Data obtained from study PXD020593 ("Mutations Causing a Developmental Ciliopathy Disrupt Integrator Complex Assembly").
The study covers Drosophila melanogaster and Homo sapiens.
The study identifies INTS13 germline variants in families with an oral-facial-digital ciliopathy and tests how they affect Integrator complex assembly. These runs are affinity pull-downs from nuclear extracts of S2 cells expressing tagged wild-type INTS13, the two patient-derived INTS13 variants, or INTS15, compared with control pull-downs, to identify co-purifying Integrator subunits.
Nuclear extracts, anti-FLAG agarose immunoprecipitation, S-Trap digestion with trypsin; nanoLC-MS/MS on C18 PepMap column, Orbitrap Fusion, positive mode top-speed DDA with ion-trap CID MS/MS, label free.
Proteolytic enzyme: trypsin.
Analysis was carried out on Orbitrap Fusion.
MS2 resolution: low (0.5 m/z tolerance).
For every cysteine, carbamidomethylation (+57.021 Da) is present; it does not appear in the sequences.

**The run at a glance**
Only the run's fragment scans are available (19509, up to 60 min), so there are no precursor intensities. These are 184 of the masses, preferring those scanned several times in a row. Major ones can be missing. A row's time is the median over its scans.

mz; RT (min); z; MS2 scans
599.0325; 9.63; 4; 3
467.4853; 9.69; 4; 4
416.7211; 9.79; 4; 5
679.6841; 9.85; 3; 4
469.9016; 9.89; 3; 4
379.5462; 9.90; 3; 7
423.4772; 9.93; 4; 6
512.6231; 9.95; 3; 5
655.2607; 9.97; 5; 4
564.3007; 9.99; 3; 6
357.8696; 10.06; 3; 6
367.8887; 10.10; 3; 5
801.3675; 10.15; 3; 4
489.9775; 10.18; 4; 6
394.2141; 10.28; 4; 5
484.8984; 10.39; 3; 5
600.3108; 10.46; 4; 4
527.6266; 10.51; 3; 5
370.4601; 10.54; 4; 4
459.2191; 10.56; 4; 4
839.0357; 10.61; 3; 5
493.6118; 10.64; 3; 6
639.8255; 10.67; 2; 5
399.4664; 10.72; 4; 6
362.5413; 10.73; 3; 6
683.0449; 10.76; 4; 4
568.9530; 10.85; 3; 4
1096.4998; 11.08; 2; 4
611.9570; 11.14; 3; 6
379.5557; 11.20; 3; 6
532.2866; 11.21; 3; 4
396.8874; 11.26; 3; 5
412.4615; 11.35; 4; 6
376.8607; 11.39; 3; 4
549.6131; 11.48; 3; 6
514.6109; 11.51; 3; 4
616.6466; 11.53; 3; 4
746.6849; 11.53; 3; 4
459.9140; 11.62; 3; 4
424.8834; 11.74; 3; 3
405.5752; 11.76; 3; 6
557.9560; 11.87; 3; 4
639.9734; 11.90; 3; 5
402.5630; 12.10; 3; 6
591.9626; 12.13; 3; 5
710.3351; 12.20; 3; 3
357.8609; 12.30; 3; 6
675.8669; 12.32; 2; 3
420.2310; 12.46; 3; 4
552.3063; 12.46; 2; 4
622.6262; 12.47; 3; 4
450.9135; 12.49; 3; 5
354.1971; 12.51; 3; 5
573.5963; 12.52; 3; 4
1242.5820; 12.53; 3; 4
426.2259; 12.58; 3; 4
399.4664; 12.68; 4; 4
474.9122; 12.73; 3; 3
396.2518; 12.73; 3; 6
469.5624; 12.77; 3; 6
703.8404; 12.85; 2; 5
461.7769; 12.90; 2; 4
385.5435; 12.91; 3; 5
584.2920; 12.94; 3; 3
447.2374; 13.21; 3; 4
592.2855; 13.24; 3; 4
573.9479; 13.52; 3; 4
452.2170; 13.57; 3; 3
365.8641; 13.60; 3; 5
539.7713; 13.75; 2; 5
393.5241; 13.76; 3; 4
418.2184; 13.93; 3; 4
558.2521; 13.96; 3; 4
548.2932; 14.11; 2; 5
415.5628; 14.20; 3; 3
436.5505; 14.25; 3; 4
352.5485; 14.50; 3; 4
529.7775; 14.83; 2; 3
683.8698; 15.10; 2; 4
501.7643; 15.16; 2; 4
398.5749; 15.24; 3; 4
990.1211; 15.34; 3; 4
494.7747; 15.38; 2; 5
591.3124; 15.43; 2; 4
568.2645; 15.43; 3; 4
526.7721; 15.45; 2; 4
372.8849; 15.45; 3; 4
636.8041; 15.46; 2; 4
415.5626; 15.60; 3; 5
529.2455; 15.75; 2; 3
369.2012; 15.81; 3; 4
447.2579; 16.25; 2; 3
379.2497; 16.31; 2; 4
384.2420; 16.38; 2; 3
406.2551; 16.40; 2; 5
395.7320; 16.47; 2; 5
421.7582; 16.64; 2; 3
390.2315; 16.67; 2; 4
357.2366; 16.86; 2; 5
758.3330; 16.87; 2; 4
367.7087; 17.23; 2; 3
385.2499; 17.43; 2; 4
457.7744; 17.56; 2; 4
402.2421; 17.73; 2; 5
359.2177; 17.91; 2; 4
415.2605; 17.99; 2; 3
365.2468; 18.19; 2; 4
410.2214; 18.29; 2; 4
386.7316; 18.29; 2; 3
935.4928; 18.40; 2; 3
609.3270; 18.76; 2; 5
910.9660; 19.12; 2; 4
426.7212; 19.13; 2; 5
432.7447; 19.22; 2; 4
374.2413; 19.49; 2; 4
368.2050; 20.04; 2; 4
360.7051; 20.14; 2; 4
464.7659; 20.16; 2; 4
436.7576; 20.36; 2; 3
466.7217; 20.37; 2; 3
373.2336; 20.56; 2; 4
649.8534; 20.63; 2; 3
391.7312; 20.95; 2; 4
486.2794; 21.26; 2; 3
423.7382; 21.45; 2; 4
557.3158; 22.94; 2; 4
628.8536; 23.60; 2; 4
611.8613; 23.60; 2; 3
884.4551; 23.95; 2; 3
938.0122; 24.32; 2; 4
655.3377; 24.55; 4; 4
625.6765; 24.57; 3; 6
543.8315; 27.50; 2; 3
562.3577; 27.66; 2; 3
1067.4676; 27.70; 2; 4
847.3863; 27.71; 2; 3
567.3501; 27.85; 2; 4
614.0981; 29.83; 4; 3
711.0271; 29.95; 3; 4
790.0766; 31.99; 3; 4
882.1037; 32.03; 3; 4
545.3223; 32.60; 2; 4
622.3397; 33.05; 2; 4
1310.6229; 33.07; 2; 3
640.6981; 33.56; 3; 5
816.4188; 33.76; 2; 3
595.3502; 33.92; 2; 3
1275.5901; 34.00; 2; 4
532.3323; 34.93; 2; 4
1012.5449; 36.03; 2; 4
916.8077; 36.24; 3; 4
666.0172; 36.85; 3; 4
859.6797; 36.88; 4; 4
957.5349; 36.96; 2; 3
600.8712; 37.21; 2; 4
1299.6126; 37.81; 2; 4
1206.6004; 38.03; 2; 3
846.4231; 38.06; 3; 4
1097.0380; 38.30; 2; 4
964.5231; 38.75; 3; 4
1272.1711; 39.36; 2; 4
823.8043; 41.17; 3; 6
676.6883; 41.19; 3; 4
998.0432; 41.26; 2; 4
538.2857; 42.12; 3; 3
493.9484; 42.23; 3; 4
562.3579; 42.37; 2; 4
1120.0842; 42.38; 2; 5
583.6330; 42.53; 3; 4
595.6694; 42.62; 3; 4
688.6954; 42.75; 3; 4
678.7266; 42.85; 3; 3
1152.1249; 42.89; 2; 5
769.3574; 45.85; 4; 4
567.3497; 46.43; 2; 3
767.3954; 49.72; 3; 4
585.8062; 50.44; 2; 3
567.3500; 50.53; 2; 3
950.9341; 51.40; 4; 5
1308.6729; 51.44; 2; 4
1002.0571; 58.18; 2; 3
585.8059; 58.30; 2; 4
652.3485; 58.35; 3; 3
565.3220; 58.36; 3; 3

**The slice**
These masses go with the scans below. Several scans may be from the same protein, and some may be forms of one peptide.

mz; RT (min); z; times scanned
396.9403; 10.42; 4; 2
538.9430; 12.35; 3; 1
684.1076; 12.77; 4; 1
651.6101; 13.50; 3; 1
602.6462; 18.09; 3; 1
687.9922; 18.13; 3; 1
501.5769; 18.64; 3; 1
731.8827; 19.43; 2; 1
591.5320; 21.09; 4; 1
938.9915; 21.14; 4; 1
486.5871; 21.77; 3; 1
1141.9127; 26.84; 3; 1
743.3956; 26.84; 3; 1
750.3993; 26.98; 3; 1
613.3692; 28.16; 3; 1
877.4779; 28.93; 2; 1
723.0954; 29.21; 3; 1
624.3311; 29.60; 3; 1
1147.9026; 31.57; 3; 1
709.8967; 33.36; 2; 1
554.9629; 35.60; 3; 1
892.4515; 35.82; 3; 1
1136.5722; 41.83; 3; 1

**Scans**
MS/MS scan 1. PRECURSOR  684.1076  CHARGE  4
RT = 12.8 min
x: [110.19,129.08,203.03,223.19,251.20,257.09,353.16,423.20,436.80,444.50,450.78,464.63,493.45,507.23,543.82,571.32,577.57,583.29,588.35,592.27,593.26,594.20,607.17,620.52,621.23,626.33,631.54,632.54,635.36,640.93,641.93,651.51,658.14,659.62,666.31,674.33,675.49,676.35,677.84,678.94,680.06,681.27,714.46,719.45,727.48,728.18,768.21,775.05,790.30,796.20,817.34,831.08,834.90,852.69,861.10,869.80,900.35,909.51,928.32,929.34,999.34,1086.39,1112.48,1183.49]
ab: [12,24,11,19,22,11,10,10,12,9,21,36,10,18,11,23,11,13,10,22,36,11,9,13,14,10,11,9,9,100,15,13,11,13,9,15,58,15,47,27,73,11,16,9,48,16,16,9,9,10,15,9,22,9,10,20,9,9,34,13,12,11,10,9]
Marked peaks: 640.93: y12^2, 727.48: b12^2, 677.84: b11^2, 593.26: y5, 571.32: b9^2, 592.27: y11^2, 251.20: b2, 450.78: b7^2, 223.19: a2, 507.23: b4, 817.34: y7, 1086.39: y10, 594.20: y5+i, 861.10: y16^2, 635.36: b5, 1183.49: y11, 900.35: b7
Ranked matches:
  HLQQQQHLQVNVPPPTAHSPHSPR	0.99
Protein: Protein split ends (spen, Q8SX83, Drosophila melanogaster)

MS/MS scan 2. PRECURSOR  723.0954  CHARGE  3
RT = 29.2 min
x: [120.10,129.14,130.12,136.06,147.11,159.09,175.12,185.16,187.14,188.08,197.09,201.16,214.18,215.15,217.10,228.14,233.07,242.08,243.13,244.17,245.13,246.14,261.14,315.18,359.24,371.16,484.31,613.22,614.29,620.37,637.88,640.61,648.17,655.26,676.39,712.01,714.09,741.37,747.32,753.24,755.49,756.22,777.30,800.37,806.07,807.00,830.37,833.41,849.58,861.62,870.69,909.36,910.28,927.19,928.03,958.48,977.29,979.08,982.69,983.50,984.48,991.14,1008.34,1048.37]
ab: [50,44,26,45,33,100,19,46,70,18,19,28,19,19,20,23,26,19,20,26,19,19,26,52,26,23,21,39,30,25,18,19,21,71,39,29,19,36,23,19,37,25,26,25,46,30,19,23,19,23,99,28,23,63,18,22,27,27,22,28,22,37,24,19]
Marked peaks: 159.09: a2, 870.69: y17^2, 187.14: b2, 927.19: y18^2, 315.18: b3, 806.07: y16^2, 129.14: y1-18, 676.39: y13^2, 755.49: y15^2, 991.14: y19^2, 741.37: y7, 147.11: y1, 712.01: y14^2, 983.50: y9, 359.24: y3, 861.62: y17-18^2, 228.14: y2-18, 958.48: b10, 984.48: y9+i, 246.14: y2, 714.09: b14^2
Ranked matches:
  SVQLETSAAALLNKPVSVLVK	0.99
Protein: Protein split ends (spen, Q8SX83, Drosophila melanogaster)

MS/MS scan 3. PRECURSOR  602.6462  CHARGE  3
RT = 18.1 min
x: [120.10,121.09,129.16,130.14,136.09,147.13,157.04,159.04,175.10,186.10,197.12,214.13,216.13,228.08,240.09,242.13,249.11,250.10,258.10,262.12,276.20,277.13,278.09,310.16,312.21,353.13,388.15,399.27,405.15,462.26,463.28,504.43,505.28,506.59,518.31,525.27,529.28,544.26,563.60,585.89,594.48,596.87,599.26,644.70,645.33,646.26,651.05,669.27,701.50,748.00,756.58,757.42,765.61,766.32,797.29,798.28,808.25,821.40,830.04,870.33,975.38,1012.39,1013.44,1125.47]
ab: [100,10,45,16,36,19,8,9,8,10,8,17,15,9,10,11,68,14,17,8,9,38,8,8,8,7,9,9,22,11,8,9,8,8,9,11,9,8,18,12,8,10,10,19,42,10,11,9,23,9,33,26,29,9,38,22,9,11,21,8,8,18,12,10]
Marked peaks: 120.10: imm. F, 249.11: a2, 129.16: y1-18, 645.33: y10^2, 277.13: b2, 797.29: y6, 136.09: imm. Y, 765.61: y12^2, 701.50: y11^2, 798.28: y6+i, 405.15: b3, 830.04: y13^2, 147.13: y1, 1012.39: y8, 563.60: y9^2, 258.10: y2-18, 1013.44: y8+i, 462.26: y3, 1125.47: y9, 599.26: y4, 596.87: prec-18^3, 399.27: y6^2, 276.20: y2, 518.31: b4, 388.15: b3-17, 159.04: imm. W, 766.32: b12^2 or a6, 506.59: y8^2
Ranked matches:
  FEQIYLSKPTHWEK	0.99
Protein: DNA-directed RNA polymerase II subunit RPB2 (Polr2B, P08266, Drosophila melanogaster)

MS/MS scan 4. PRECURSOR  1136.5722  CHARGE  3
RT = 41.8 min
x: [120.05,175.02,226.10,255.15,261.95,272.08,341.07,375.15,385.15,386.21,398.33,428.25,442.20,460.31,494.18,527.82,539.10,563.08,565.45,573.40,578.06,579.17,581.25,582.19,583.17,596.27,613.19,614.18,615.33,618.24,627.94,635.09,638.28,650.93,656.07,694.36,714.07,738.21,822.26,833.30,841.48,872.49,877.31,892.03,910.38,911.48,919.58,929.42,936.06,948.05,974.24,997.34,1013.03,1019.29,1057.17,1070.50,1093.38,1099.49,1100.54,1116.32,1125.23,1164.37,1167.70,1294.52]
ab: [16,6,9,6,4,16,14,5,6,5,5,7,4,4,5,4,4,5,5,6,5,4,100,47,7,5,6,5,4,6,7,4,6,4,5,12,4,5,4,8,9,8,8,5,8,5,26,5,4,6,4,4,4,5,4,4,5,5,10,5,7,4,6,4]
Marked peaks: 581.25: y5, 582.19: y5+i, 120.05: imm. F, 272.08: y2, 694.36: y6, 841.48: y7, 618.24: b6, 385.15: y3, 175.02: y1, 1099.49: y10, 1294.52: b13-17
Ranked matches:
  SAFNPTSSTTLGFFIPQDSYFGNSFIPVLPR	0.90
Protein: SOSS complex subunit C homolog (CG42374, B7Z073, Drosophila melanogaster)

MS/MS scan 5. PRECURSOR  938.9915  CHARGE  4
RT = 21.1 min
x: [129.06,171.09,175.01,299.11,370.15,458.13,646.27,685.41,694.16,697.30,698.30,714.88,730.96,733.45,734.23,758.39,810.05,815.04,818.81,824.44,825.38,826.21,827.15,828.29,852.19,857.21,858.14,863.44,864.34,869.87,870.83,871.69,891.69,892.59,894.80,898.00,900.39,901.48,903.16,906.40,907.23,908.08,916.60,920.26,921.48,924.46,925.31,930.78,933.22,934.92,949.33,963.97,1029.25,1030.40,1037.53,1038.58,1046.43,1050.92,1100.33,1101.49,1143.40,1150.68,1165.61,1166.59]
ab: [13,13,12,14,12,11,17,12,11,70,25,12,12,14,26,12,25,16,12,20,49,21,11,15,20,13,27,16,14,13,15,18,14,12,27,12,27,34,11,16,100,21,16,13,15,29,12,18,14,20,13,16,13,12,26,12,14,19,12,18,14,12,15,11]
Marked peaks: 697.30: y6, 825.38: y7, 924.46: y8, 1037.53: y9, 698.30: y6+i, 826.21: y7+i, 906.40: y8-18 or b26^3, 1165.61: y10, 299.11: b3, 1038.58: y9+i, 370.15: b4, 925.31: y8+i, 175.01: y1, 1166.59: y10+i
Ranked matches:
  QAVAQPPQHAPHSGHMLLTDTAGNQQLVQPQIIAR	0.90
Protein: Protein split ends (spen, Q8SX83, Drosophila melanogaster)

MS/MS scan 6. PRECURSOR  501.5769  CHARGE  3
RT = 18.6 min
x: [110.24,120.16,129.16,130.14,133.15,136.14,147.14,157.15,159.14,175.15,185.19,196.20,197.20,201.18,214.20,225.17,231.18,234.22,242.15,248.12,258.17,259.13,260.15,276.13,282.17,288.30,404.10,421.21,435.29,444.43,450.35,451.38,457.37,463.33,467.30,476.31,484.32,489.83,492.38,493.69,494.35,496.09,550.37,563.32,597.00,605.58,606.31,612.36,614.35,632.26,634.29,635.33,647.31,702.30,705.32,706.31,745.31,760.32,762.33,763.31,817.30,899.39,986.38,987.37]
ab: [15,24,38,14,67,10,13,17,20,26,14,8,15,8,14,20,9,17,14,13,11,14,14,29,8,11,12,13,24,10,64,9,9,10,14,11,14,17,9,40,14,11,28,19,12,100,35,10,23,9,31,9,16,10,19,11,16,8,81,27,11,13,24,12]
Marked peaks: 762.33: y7, 450.35: y8^2, 493.69: y9^2, 634.29: y5, 276.13: b2, 550.37: y10^2, 763.31: y7+i, 175.15: y1, 435.29: y3 or b8^2, 120.16: imm. F, 986.38: y9, 614.35: y11^2, 563.32: y4, 705.32: y6, 157.15: y1-18, 248.12: a2, 899.39: y8, 404.10: b3, 987.37: y9+i, 288.30: y2, 706.31: y6+i, 635.33: y5+i
Ranked matches:
  DCQISHGAAQFLR	0.99
Protein: DNA-directed RNA polymerase II subunit RPB2 (Polr2B, P08266, Drosophila melanogaster)

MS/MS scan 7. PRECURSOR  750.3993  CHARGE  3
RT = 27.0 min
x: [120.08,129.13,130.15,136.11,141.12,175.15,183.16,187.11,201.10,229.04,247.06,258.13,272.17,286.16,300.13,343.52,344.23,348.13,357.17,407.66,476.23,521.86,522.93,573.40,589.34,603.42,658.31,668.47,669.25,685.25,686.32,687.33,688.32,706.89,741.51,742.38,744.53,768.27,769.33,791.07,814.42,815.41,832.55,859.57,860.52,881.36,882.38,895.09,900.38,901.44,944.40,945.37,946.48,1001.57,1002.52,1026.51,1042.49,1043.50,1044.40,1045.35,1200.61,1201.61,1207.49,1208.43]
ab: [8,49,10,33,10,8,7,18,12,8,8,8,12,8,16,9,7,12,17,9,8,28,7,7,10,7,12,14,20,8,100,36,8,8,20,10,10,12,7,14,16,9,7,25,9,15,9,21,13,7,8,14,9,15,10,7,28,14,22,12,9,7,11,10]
Marked peaks: 686.32: y6, 687.33: y6+i, 136.11: imm. Y, 1042.49: y9, 859.57: y14^2, 1044.40: b9, 895.09: y15^2, 741.51: y12^2, 669.25: b6, 814.42: y7, 881.36: b8, 945.37: y8, 791.07: y13^2, 1043.50: y9+i, 768.27: b7, 1045.35: b9+i, 348.13: b3 or y9^3, 1207.49: b10, 744.53: prec-18^3, 1208.43: b10+i, 589.34: y5, 946.48: y8+i, 407.66: y7^2, 882.38: b8+i, 815.41: y7+i, 706.89: y18^3, 175.15: y1, 229.04: b2-18, 476.23: y4, 247.06: b2, 685.25: y11^2, 603.42: y10^2, 769.33: b7+i, 573.40: y14^3, 1026.51: b9-18
Ranked matches:
  MDTLAHVLYYPMKPLVTTR	0.99
Protein: DNA-directed RNA polymerase II subunit RPB2 (Polr2B, P08266, Drosophila melanogaster)

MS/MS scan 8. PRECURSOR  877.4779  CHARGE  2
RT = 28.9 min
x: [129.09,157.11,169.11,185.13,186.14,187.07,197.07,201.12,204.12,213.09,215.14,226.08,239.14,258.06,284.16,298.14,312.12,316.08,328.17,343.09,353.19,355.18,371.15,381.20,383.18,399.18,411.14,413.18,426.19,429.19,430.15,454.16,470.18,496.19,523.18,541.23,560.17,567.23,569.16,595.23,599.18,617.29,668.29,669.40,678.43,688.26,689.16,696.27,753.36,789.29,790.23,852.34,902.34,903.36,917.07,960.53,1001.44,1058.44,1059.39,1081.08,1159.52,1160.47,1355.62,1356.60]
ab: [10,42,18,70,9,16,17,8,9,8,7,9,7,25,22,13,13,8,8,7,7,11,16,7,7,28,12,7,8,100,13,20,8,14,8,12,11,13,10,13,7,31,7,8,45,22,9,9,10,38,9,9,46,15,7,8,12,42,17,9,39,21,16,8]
Marked peaks: 429.19: y4, 185.13: b2, 902.34: y9, 678.43: y14^2, 1058.44: y11, 157.11: a2, 1159.52: y12, 789.29: y8, 617.29: y6, 399.18: b4, 284.16: b3, 688.26: y7, 1160.47: y12+i, 1059.39: y11+i, 187.07: y2-17, 1355.62: y14, 371.15: a4, 903.36: y9+i, 496.19: b5, 430.15: y4+i, 595.23: b6, 567.23: a6, 1001.44: y10, 411.14: y4-18, 560.17: y5, 753.36: b8, 129.09: y1-18, 204.12: y2, 852.34: b9, 790.23: y8+i, 696.27: b7, 689.16: y7+i, 669.40: y14-18^2, 1356.60: y14+i, 668.29: a7, 381.20: b4-18, 599.18: y6-18
Ranked matches:
  ALVDPVTGVITAGMPQGK	0.99
Protein: Protein split ends (spen, Q8SX83, Drosophila melanogaster)

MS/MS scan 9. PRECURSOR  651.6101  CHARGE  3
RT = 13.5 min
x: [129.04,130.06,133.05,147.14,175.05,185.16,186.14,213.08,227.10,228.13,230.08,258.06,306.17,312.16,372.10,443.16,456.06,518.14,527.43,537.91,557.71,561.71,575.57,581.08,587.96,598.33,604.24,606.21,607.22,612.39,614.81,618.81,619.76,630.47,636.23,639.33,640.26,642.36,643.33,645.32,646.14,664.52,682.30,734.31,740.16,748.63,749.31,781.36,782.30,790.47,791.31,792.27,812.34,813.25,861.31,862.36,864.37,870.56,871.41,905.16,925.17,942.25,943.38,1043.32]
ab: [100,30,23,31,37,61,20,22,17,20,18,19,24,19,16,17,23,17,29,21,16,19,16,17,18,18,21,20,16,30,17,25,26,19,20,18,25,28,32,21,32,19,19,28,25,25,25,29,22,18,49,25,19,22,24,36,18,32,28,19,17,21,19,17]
Marked peaks: 185.16: a2, 791.31: y6, 175.05: y1, 862.36: y7, 870.56: y14^2, 612.39: y10^2, 734.31: y5, 792.27: y6+i, 618.81: y15^3, 213.08: b2, 606.21: y4, 312.16: y2, 443.16: y3
Ranked matches:
  VLCNNENCSAGQYMHR	0.99
Protein: Headcase protein (heca, Q9N2M8, Drosophila melanogaster)

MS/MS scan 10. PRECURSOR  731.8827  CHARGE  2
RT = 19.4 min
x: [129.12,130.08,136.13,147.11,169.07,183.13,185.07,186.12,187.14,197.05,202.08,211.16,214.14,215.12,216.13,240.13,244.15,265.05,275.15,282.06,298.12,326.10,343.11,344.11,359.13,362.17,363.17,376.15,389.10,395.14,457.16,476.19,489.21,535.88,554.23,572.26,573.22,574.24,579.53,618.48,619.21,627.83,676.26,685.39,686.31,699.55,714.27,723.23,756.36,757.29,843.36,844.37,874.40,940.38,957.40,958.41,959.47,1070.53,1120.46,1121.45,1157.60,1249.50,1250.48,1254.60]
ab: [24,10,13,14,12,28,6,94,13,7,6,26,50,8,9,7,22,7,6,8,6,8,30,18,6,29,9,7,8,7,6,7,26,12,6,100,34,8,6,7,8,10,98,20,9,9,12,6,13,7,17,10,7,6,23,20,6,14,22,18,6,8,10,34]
Marked peaks: 572.26: y5, 186.12: a2, 214.14: b2, 573.22: y5+i, 343.11: b3, 362.17: y3, 489.21: b4-17, 129.12: y1-18, 957.40: y9, 1120.46: y10, 685.39: y6, 1121.45: y10+i, 843.36: y8, 147.11: y1, 756.36: y7, 136.13: imm. Y, 844.37: y8+i, 686.31: y6+i, 363.17: y3+i, 326.10: b3-17, 1249.50: y11, 874.40: b8-17, 197.05: b2-17, 757.29: y7+i, 457.16: y4-18, 275.15: y2, 554.23: y5-18, 940.38: y9-17
Ranked matches:
  NVEYNSALPISQK	0.99
Protein: RE25260p (CG2396, Q8SXT6, Drosophila melanogaster)

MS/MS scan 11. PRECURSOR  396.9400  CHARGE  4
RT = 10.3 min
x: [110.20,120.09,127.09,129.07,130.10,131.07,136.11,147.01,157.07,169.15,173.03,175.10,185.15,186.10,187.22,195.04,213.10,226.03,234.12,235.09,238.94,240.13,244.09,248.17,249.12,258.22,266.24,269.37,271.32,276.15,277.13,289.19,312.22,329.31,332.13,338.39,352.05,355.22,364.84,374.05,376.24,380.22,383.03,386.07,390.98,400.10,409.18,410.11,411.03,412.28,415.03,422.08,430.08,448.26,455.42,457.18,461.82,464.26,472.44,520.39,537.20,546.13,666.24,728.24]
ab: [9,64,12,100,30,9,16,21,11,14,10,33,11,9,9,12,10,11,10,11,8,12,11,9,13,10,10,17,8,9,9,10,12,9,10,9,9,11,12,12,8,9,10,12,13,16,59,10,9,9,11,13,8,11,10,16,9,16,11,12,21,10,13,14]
Marked peaks: 129.07: a2, 120.09: imm. F, 409.18: y3, 175.10: y1, 537.20: y4, 464.26: y7^2, 400.10: b4, 666.24: y5, 312.22: y2, 244.09: a3, 157.07: b2 or y1-18, 410.11: y3+i, 110.20: imm. H
Ranked matches:
  VGDQEENFEKPHR	0.99
Protein: DNA-directed RNA polymerase II subunit RPB2 (Polr2B, P08266, Drosophila melanogaster)

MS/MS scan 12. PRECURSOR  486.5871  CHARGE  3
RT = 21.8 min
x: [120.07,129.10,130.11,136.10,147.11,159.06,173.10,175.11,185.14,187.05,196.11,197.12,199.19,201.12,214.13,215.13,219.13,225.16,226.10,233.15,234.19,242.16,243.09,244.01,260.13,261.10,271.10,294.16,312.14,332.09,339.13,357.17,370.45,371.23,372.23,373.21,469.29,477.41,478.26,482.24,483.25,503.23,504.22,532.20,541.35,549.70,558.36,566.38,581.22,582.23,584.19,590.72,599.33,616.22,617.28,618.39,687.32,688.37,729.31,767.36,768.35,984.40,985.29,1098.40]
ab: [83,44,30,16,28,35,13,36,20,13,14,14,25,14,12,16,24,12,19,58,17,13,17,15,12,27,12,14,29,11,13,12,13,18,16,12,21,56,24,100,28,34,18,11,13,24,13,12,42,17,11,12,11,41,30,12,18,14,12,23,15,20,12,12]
Marked peaks: 482.24: y4, 120.07: imm. F, 233.15: a2, 581.22: y5, 175.11: y1, 159.06: imm. W, 503.23: a5, 312.14: y2, 483.25: y4+i, 261.10: b2, 549.70: y9^2, 767.36: y6, 984.40: y8, 243.09: b2-18, 582.23: y5+i, 294.16: y2-18, 1098.40: y9, 985.29: y8+i, 599.33: y10^2, 332.09: a3
Ranked matches:
  IFVNGCWVGIHR	0.99
Protein: DNA-directed RNA polymerase II subunit RPB2 (Polr2B, P08266, Drosophila melanogaster)

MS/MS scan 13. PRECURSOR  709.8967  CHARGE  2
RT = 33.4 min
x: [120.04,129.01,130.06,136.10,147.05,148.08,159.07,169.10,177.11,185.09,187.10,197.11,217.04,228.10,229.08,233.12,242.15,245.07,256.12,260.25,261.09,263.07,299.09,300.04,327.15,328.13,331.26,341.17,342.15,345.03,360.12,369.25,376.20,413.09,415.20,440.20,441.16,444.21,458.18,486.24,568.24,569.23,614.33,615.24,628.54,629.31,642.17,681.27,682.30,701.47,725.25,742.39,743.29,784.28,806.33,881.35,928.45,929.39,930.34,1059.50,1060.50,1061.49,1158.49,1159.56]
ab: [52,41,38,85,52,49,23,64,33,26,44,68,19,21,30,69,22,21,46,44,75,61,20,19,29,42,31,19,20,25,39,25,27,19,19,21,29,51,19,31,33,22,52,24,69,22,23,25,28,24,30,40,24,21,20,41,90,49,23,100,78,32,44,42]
Marked peaks: 1059.50: y9, 928.45: y8, 1060.50: y9+i, 261.09: b2, 628.54: y11^2, 233.12: a2, 147.05: y1, 614.33: y6, 444.21: y4, 929.39: y8+i, 260.25: y2, 1158.49: y10, 129.01: y1-18, 742.39: y7, 360.12: b3, 331.26: y3, 615.24: y6+i, 743.29: y7+i, 159.07: imm. W, 242.15: y2-18, 342.15: b3-18
Ranked matches:
  YPVMWQGLLALK	0.99
Protein: Protein split ends (spen, Q8SX83, Drosophila melanogaster)

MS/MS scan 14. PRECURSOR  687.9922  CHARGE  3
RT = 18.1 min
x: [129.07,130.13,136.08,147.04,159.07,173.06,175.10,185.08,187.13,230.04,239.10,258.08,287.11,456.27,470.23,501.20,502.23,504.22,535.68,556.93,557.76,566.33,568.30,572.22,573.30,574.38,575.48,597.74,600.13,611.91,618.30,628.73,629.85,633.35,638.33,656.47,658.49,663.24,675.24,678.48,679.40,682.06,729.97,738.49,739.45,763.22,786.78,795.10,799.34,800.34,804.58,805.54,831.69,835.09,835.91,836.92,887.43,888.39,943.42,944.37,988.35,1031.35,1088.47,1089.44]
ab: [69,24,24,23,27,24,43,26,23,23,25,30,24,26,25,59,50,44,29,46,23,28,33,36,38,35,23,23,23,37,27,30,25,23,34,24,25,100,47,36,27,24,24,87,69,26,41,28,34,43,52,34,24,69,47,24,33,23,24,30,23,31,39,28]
Marked peaks: 129.07: y1-18, 501.20: b10^2, 675.24: y13^2, 800.34: b8, 175.10: b2, 786.78: b15^2, 887.43: b17^2, 944.37: y18^2, 795.10: y15-18^2, 566.33: b6-18, 456.27: b5, 682.06: prec-18^3, 147.04: y1 or a2, 988.35: y19^2, 597.74: y17^3
Ranked matches:
  SSPPSQESVTSEHFAMAAAK	0.55
Protein: Basic helix-loop-helix domain-containing protein USF3 (USF3, Q68DE3, Homo sapiens), if the peptide is right

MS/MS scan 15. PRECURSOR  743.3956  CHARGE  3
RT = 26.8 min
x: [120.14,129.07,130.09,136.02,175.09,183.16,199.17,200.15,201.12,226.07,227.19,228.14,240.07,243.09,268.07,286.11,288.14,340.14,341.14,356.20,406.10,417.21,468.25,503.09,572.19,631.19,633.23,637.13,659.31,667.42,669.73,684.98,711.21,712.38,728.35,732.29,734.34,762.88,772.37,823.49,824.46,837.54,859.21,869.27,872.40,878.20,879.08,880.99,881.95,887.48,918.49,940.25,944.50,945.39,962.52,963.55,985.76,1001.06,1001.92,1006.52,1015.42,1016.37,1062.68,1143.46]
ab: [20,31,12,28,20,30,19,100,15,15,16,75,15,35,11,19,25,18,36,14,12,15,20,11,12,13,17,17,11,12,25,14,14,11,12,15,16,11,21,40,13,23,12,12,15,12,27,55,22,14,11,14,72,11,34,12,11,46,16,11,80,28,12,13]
Marked peaks: 200.15: a2, 1015.42: y8, 228.14: b2, 944.50: y15^2, 1001.06: y16^2, 823.49: y13^2, 341.14: b3, 136.02: imm. Y, 1016.37: y8+i, 288.14: y2, 175.09: y1, 637.13: y10^2, 633.23: y5, 417.21: y3, 732.29: y6, 887.48: y14^2, 1143.46: y9, 728.35: b6-18, 572.19: y9^2, 918.49: y7
Ranked matches:
  NLINQYPIEKPWVTDEIR	0.99
Protein: DNA-binding protein K10 (fs(1)K10, P13468, Drosophila melanogaster)

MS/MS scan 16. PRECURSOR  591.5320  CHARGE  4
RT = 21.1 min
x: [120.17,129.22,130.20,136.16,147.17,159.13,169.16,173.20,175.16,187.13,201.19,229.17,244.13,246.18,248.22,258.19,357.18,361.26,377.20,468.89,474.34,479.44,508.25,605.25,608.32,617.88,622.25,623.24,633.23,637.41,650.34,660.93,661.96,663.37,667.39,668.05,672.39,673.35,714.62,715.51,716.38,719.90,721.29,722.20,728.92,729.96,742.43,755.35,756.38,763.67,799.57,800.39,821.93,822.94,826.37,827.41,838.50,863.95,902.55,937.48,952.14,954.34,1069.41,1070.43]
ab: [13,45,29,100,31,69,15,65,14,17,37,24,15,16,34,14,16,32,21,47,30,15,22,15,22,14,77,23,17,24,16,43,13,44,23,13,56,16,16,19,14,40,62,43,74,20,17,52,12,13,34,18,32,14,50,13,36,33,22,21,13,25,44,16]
Marked peaks: 622.25: y5, 728.92: b13^2, 159.13: imm. W, 721.29: y6, 672.39: b12^2, 663.37: b17^3 or b12-18^2, 248.22: b2, 361.26: b3, 821.93: b14^2, 229.17: y2-17, 623.24: y5+i, 508.25: y4, 937.48: y16^2, 377.20: y3, 246.18: y2, 479.44: b8^2, 605.25: y5-17 or y10^2, 175.16: y1
Ranked matches:
  SCLEHSSRPTSTLWVNMMAR	0.99
Protein: DNA-directed RNA polymerase II subunit RPB2 (Polr2B, P08266, Drosophila melanogaster)

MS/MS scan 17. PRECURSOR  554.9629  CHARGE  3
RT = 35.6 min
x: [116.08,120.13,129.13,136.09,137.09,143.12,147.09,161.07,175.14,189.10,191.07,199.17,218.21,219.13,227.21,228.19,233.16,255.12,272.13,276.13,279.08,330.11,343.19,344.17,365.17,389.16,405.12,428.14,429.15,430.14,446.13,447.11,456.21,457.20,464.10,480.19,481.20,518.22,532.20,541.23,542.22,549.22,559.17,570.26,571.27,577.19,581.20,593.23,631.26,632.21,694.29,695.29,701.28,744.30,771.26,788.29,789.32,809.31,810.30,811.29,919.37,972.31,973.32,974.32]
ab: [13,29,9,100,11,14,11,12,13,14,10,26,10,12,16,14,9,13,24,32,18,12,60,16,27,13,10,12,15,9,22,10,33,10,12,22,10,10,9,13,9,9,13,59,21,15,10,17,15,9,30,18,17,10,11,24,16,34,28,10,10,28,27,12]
Marked peaks: 343.19: y3, 570.26: y5, 456.21: y4, 120.13: imm. F, 199.17: a2, 272.13: y2, 788.29: y7, 571.27: y5+i, 701.28: y6, 631.26: b5, 255.12: y2-17, 175.14: y1, 744.30: b6, 457.20: y4+i, 581.20: y10^2, 919.37: y8, 549.22: prec-18^3
Ranked matches:
  LLFQELMSMNIAPR	0.99
Protein: DNA-directed RNA polymerase II subunit RPB2 (Polr2B, P08266, Drosophila melanogaster)

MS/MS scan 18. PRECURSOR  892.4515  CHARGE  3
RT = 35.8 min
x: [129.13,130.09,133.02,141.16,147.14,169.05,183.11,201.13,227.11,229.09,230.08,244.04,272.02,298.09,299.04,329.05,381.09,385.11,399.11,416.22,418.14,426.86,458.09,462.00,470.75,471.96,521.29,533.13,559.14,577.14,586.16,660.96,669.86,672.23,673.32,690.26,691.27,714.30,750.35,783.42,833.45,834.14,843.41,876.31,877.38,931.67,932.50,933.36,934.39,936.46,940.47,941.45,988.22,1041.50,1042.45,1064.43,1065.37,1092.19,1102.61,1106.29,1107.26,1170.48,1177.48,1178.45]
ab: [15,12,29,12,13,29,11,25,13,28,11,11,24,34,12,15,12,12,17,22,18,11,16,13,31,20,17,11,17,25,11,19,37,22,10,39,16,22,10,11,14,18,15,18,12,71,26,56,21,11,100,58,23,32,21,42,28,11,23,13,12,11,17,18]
Marked peaks: 940.47: y10, 941.45: y10+i, 933.36: b8, 1064.43: b9, 690.26: b6, 669.86: y14^2, 1041.50: y11, 470.75: y10^2, 1065.37: b9+i, 229.09: y2-17, 577.14: b5, 714.30: y8, 672.23: b6-18, 416.22: y4, 934.39: b8+i, 1042.45: y11+i, 876.31: b7, 1177.48: b10, 559.14: b5-18, 521.29: y11^2, 691.27: b6+i, 458.09: b4-18, 843.41: y9, 147.14: y1, 877.38: b7+i, 586.16: y6 or y12^2, 1170.48: y12, 673.32: b6-18+i
Ranked matches:
  (pyro)-QLHNTLWGMLCPAETPEGAAVGLVK	0.99
Protein: DNA-directed RNA polymerase II subunit RPB2 (Polr2B, P08266, Drosophila melanogaster)

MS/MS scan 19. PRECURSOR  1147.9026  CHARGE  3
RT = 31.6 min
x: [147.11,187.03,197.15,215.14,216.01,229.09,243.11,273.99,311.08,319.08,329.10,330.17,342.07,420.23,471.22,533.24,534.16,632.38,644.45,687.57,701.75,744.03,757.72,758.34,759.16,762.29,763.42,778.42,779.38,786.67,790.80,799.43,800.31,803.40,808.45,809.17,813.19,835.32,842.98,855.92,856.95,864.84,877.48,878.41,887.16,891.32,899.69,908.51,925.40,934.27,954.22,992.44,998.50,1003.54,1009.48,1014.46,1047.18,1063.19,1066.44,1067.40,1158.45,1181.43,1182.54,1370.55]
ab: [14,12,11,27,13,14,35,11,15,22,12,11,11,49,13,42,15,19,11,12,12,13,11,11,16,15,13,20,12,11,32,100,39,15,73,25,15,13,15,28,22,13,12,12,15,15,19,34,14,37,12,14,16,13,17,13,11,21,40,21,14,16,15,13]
Marked peaks: 808.45: b15^2, 420.23: y4, 533.24: y5, 1066.44: y10, 243.11: b2, 908.51: y8 or b17^2, 855.92: y25^3 or b16-18^2, 215.14: a2, 319.08: y3, 1067.40: y10+i, 632.38: y6, 1009.48: y9, 1181.43: y11, 534.16: y5+i, 891.32: y8-17, 762.29: y7-17, 1182.54: y11+i, 147.11: y1, 992.44: y9-17 or b19-18^2, 1158.45: b11, 1014.46: b9, 471.22: b4, 864.84: b16^2, 877.48: b8, 342.07: b3, 757.72: b14^2, 644.45: b12^2
Ranked matches:
  ELVETFTGHSGEINTISSVASTDGTEFVLTTAK	0.99
Protein: RE25260p (CG2396, Q8SXT6, Drosophila melanogaster)

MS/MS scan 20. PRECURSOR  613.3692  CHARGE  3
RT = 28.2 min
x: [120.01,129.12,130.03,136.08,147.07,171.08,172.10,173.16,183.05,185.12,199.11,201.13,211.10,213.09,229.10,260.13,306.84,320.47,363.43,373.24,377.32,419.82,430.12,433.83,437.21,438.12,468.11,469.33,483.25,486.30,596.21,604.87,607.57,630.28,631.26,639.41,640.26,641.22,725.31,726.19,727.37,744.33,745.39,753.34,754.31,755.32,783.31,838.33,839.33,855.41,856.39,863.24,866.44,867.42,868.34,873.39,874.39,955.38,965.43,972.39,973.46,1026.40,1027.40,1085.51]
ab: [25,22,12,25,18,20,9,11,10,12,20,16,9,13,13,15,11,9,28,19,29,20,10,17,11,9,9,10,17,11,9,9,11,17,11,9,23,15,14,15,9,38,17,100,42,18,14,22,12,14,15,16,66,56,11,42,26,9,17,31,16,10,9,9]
Marked peaks: 753.34: b6, 866.44: b7, 873.39: y8, 754.31: b6+i, 744.33: y7, 972.39: y9, 377.32: b6^2, 874.39: y8+i, 640.26: b5, 373.24: y3, 147.07: y1, 630.28: y6, 965.43: b8, 433.83: b7^2, 483.25: b8^2, 745.39: y7+i, 973.46: y9+i, 863.24: y15^2, 260.13: y2, 856.39: y8-17, 607.57: prec-18^3, 437.21: y8^2, 486.30: y4, 430.12: b3, 604.87: b10^2, 1085.51: y10
Ranked matches:
  ICRPLLIVENGSLLLK	0.99
Protein: DNA-directed RNA polymerase II subunit RPB2 (Polr2B, P08266, Drosophila melanogaster)

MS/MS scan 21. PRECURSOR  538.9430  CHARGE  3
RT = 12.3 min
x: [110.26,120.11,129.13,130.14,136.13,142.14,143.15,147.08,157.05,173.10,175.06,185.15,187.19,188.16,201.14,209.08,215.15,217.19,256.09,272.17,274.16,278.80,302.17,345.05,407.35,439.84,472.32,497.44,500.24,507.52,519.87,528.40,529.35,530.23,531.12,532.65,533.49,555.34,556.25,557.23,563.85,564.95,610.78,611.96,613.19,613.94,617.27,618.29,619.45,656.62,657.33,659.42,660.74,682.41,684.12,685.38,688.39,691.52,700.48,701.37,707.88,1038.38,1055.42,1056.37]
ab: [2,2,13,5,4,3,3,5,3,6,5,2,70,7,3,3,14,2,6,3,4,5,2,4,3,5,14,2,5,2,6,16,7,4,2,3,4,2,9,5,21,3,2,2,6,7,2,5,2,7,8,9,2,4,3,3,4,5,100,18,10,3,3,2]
Marked peaks: 700.48: y13^2, 187.19: a2, 563.85: y10^2, 528.40: y9^2, 215.15: b2, 472.32: b10^2, 556.25: y4, 175.06: y1, 557.23: y4+i, 274.16: a3, 272.17: y2, 1055.42: y9, 157.05: y1-18, 1056.37: y9+i, 302.17: b3
Ranked matches:
  TISSVAPSAEDQRPR with an M+1 precursor	0.55
  TISSVAPSAEDQ(deam)RPR	0.20
Protein: Protein split ends (spen, Q8SX83, Drosophila melanogaster), if the peptide is right

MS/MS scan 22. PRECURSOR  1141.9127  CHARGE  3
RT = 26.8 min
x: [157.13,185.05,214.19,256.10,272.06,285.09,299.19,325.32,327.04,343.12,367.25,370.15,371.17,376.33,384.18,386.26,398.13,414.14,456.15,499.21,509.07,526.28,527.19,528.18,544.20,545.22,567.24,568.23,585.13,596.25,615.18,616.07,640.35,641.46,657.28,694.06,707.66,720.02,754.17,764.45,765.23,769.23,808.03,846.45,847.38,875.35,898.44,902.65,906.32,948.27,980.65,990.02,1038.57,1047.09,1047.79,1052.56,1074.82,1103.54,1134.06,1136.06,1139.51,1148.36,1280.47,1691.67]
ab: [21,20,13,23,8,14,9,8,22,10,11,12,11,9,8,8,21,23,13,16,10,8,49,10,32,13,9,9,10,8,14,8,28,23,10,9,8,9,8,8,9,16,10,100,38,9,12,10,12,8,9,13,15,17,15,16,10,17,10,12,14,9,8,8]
Marked peaks: 846.45: y17^2, 527.19: b6, 544.20: y5, 640.35: b7, 256.10: b3, 327.04: b4, 398.13: b5, 157.13: a2, 185.05: b2, 1047.09: y21^2, 1103.54: y22^2, 1052.56: y10, 769.23: b8, 499.21: a6, 1139.51: y23^2, 615.18: y6, 545.22: y5+i, 990.02: y20^2, 370.15: a5, 898.44: y9-17, 1136.06: prec-18^3, 528.18: b6+i, 1280.47: y12, 1691.67: y17, 526.28: y5-18, 596.25: y18-18^3
Ranked matches:
  AIAAAEIESYQAINSSIPSGGLPMHQTAAPATQK	0.99
Protein: Protein split ends (spen, Q8SX83, Drosophila melanogaster)

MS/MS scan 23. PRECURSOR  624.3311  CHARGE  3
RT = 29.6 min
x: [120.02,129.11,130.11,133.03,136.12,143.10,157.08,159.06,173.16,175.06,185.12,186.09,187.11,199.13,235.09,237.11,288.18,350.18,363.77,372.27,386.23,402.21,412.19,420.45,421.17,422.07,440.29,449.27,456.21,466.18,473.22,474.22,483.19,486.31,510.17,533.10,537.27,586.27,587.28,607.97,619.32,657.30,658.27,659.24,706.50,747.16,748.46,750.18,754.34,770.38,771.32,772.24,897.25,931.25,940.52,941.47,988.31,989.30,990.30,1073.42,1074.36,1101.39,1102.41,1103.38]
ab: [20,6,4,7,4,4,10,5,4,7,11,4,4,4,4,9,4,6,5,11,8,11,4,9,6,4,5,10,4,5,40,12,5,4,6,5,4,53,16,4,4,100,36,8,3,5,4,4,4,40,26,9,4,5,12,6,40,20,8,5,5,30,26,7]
Marked peaks: 657.30: y6, 586.27: y5, 770.38: y7, 988.31: b8, 473.22: y4, 658.27: y6+i, 1101.39: b9, 1102.41: b9+i, 989.30: b8+i, 120.02: imm. F, 587.28: y5+i, 474.22: y4+i, 940.52: y9, 402.21: y3, 157.08: y1-18, 237.11: b2 or y4^2, 386.23: b6^2, 175.06: y1, 350.18: b3, 510.17: b4, 941.47: y9+i, 931.25: b7, 466.18: b7^2, 607.97: b10^2, 288.18: y2, 754.34: b6-17, 456.21: y4-17
Ranked matches:
  VHICNFCGLIAIANLR	0.99
Protein: DNA-directed RNA polymerase II subunit RPB2 (Polr2B, P08266, Drosophila melanogaster)

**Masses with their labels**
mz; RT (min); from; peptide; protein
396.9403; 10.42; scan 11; VGDQEENFEKPHR; Polr2B
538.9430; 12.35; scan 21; TISSVAPSAEDQRPR with an M+1 precursor (uncertain); spen, if the peptide is right
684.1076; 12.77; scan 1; HLQQQQHLQVNVPPPTAHSPHSPR; spen
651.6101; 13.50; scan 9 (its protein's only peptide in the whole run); VLCNNENCSAGQYMHR; heca (rests on one peptide)
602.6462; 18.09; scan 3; FEQIYLSKPTHWEK; Polr2B
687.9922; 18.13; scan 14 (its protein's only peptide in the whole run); SSPPSQESVTSEHFAMAAAK (uncertain); USF3, if the peptide is right (rests on one peptide)
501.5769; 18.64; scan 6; DCQISHGAAQFLR; Polr2B
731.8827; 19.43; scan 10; NVEYNSALPISQK; RE25260p (Q8SXT6)
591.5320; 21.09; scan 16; SCLEHSSRPTSTLWVNMMAR; Polr2B
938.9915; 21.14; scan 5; QAVAQPPQHAPHSGHMLLTDTAGNQQLVQPQIIAR; spen
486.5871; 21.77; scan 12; IFVNGCWVGIHR; Polr2B
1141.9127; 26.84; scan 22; AIAAAEIESYQAINSSIPSGGLPMHQTAAPATQK; spen
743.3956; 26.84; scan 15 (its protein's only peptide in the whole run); NLINQYPIEKPWVTDEIR; fs(1)K10 (rests on one peptide)
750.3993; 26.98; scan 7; MDTLAHVLYYPMKPLVTTR; Polr2B
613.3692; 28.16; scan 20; ICRPLLIVENGSLLLK; Polr2B
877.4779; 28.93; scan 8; ALVDPVTGVITAGMPQGK; spen
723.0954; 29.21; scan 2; SVQLETSAAALLNKPVSVLVK; spen
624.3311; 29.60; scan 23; VHICNFCGLIAIANLR; Polr2B
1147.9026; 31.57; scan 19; ELVETFTGHSGEINTISSVASTDGTEFVLTTAK; RE25260p (Q8SXT6)
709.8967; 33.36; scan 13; YPVMWQGLLALK; spen
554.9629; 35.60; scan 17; LLFQELMSMNIAPR; Polr2B
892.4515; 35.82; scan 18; (pyro)-QLHNTLWGMLCPAETPEGAAVGLVK; Polr2B
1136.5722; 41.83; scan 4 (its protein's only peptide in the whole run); SAFNPTSSTTLGFFIPQDSYFGNSFIPVLPR; CG42374 (rests on one peptide)

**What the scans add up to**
- Scans 1, 2, 5, 8, 13 and 22: 6 peptides of Protein split ends (spen, Q8SX83, Drosophila melanogaster). These scans cover residues 4665-4698, 4710-4727, 4795-4815, 4882-4940 and 5400-5411 of its 5560 residues. Scan 21 may belong here too.
- Scans 3, 6, 7, 11, 12, 16, 17, 18, 20 and 23: 10 peptides of DNA-directed RNA polymerase II subunit RPB2 (Polr2B, P08266, Drosophila melanogaster). These scans cover residues 89-102, 224-243, 501-525, 568-579, 622-637, 746-764, 824-836, 1094-1106, 1118-1133 and 1159-1172 of its 1176 residues.
- Scans 10 and 19: 2 peptides of RE25260p (CG2396, Q8SXT6, Drosophila melanogaster). These scans cover residues 185-217 and 383-395 of its 620 residues.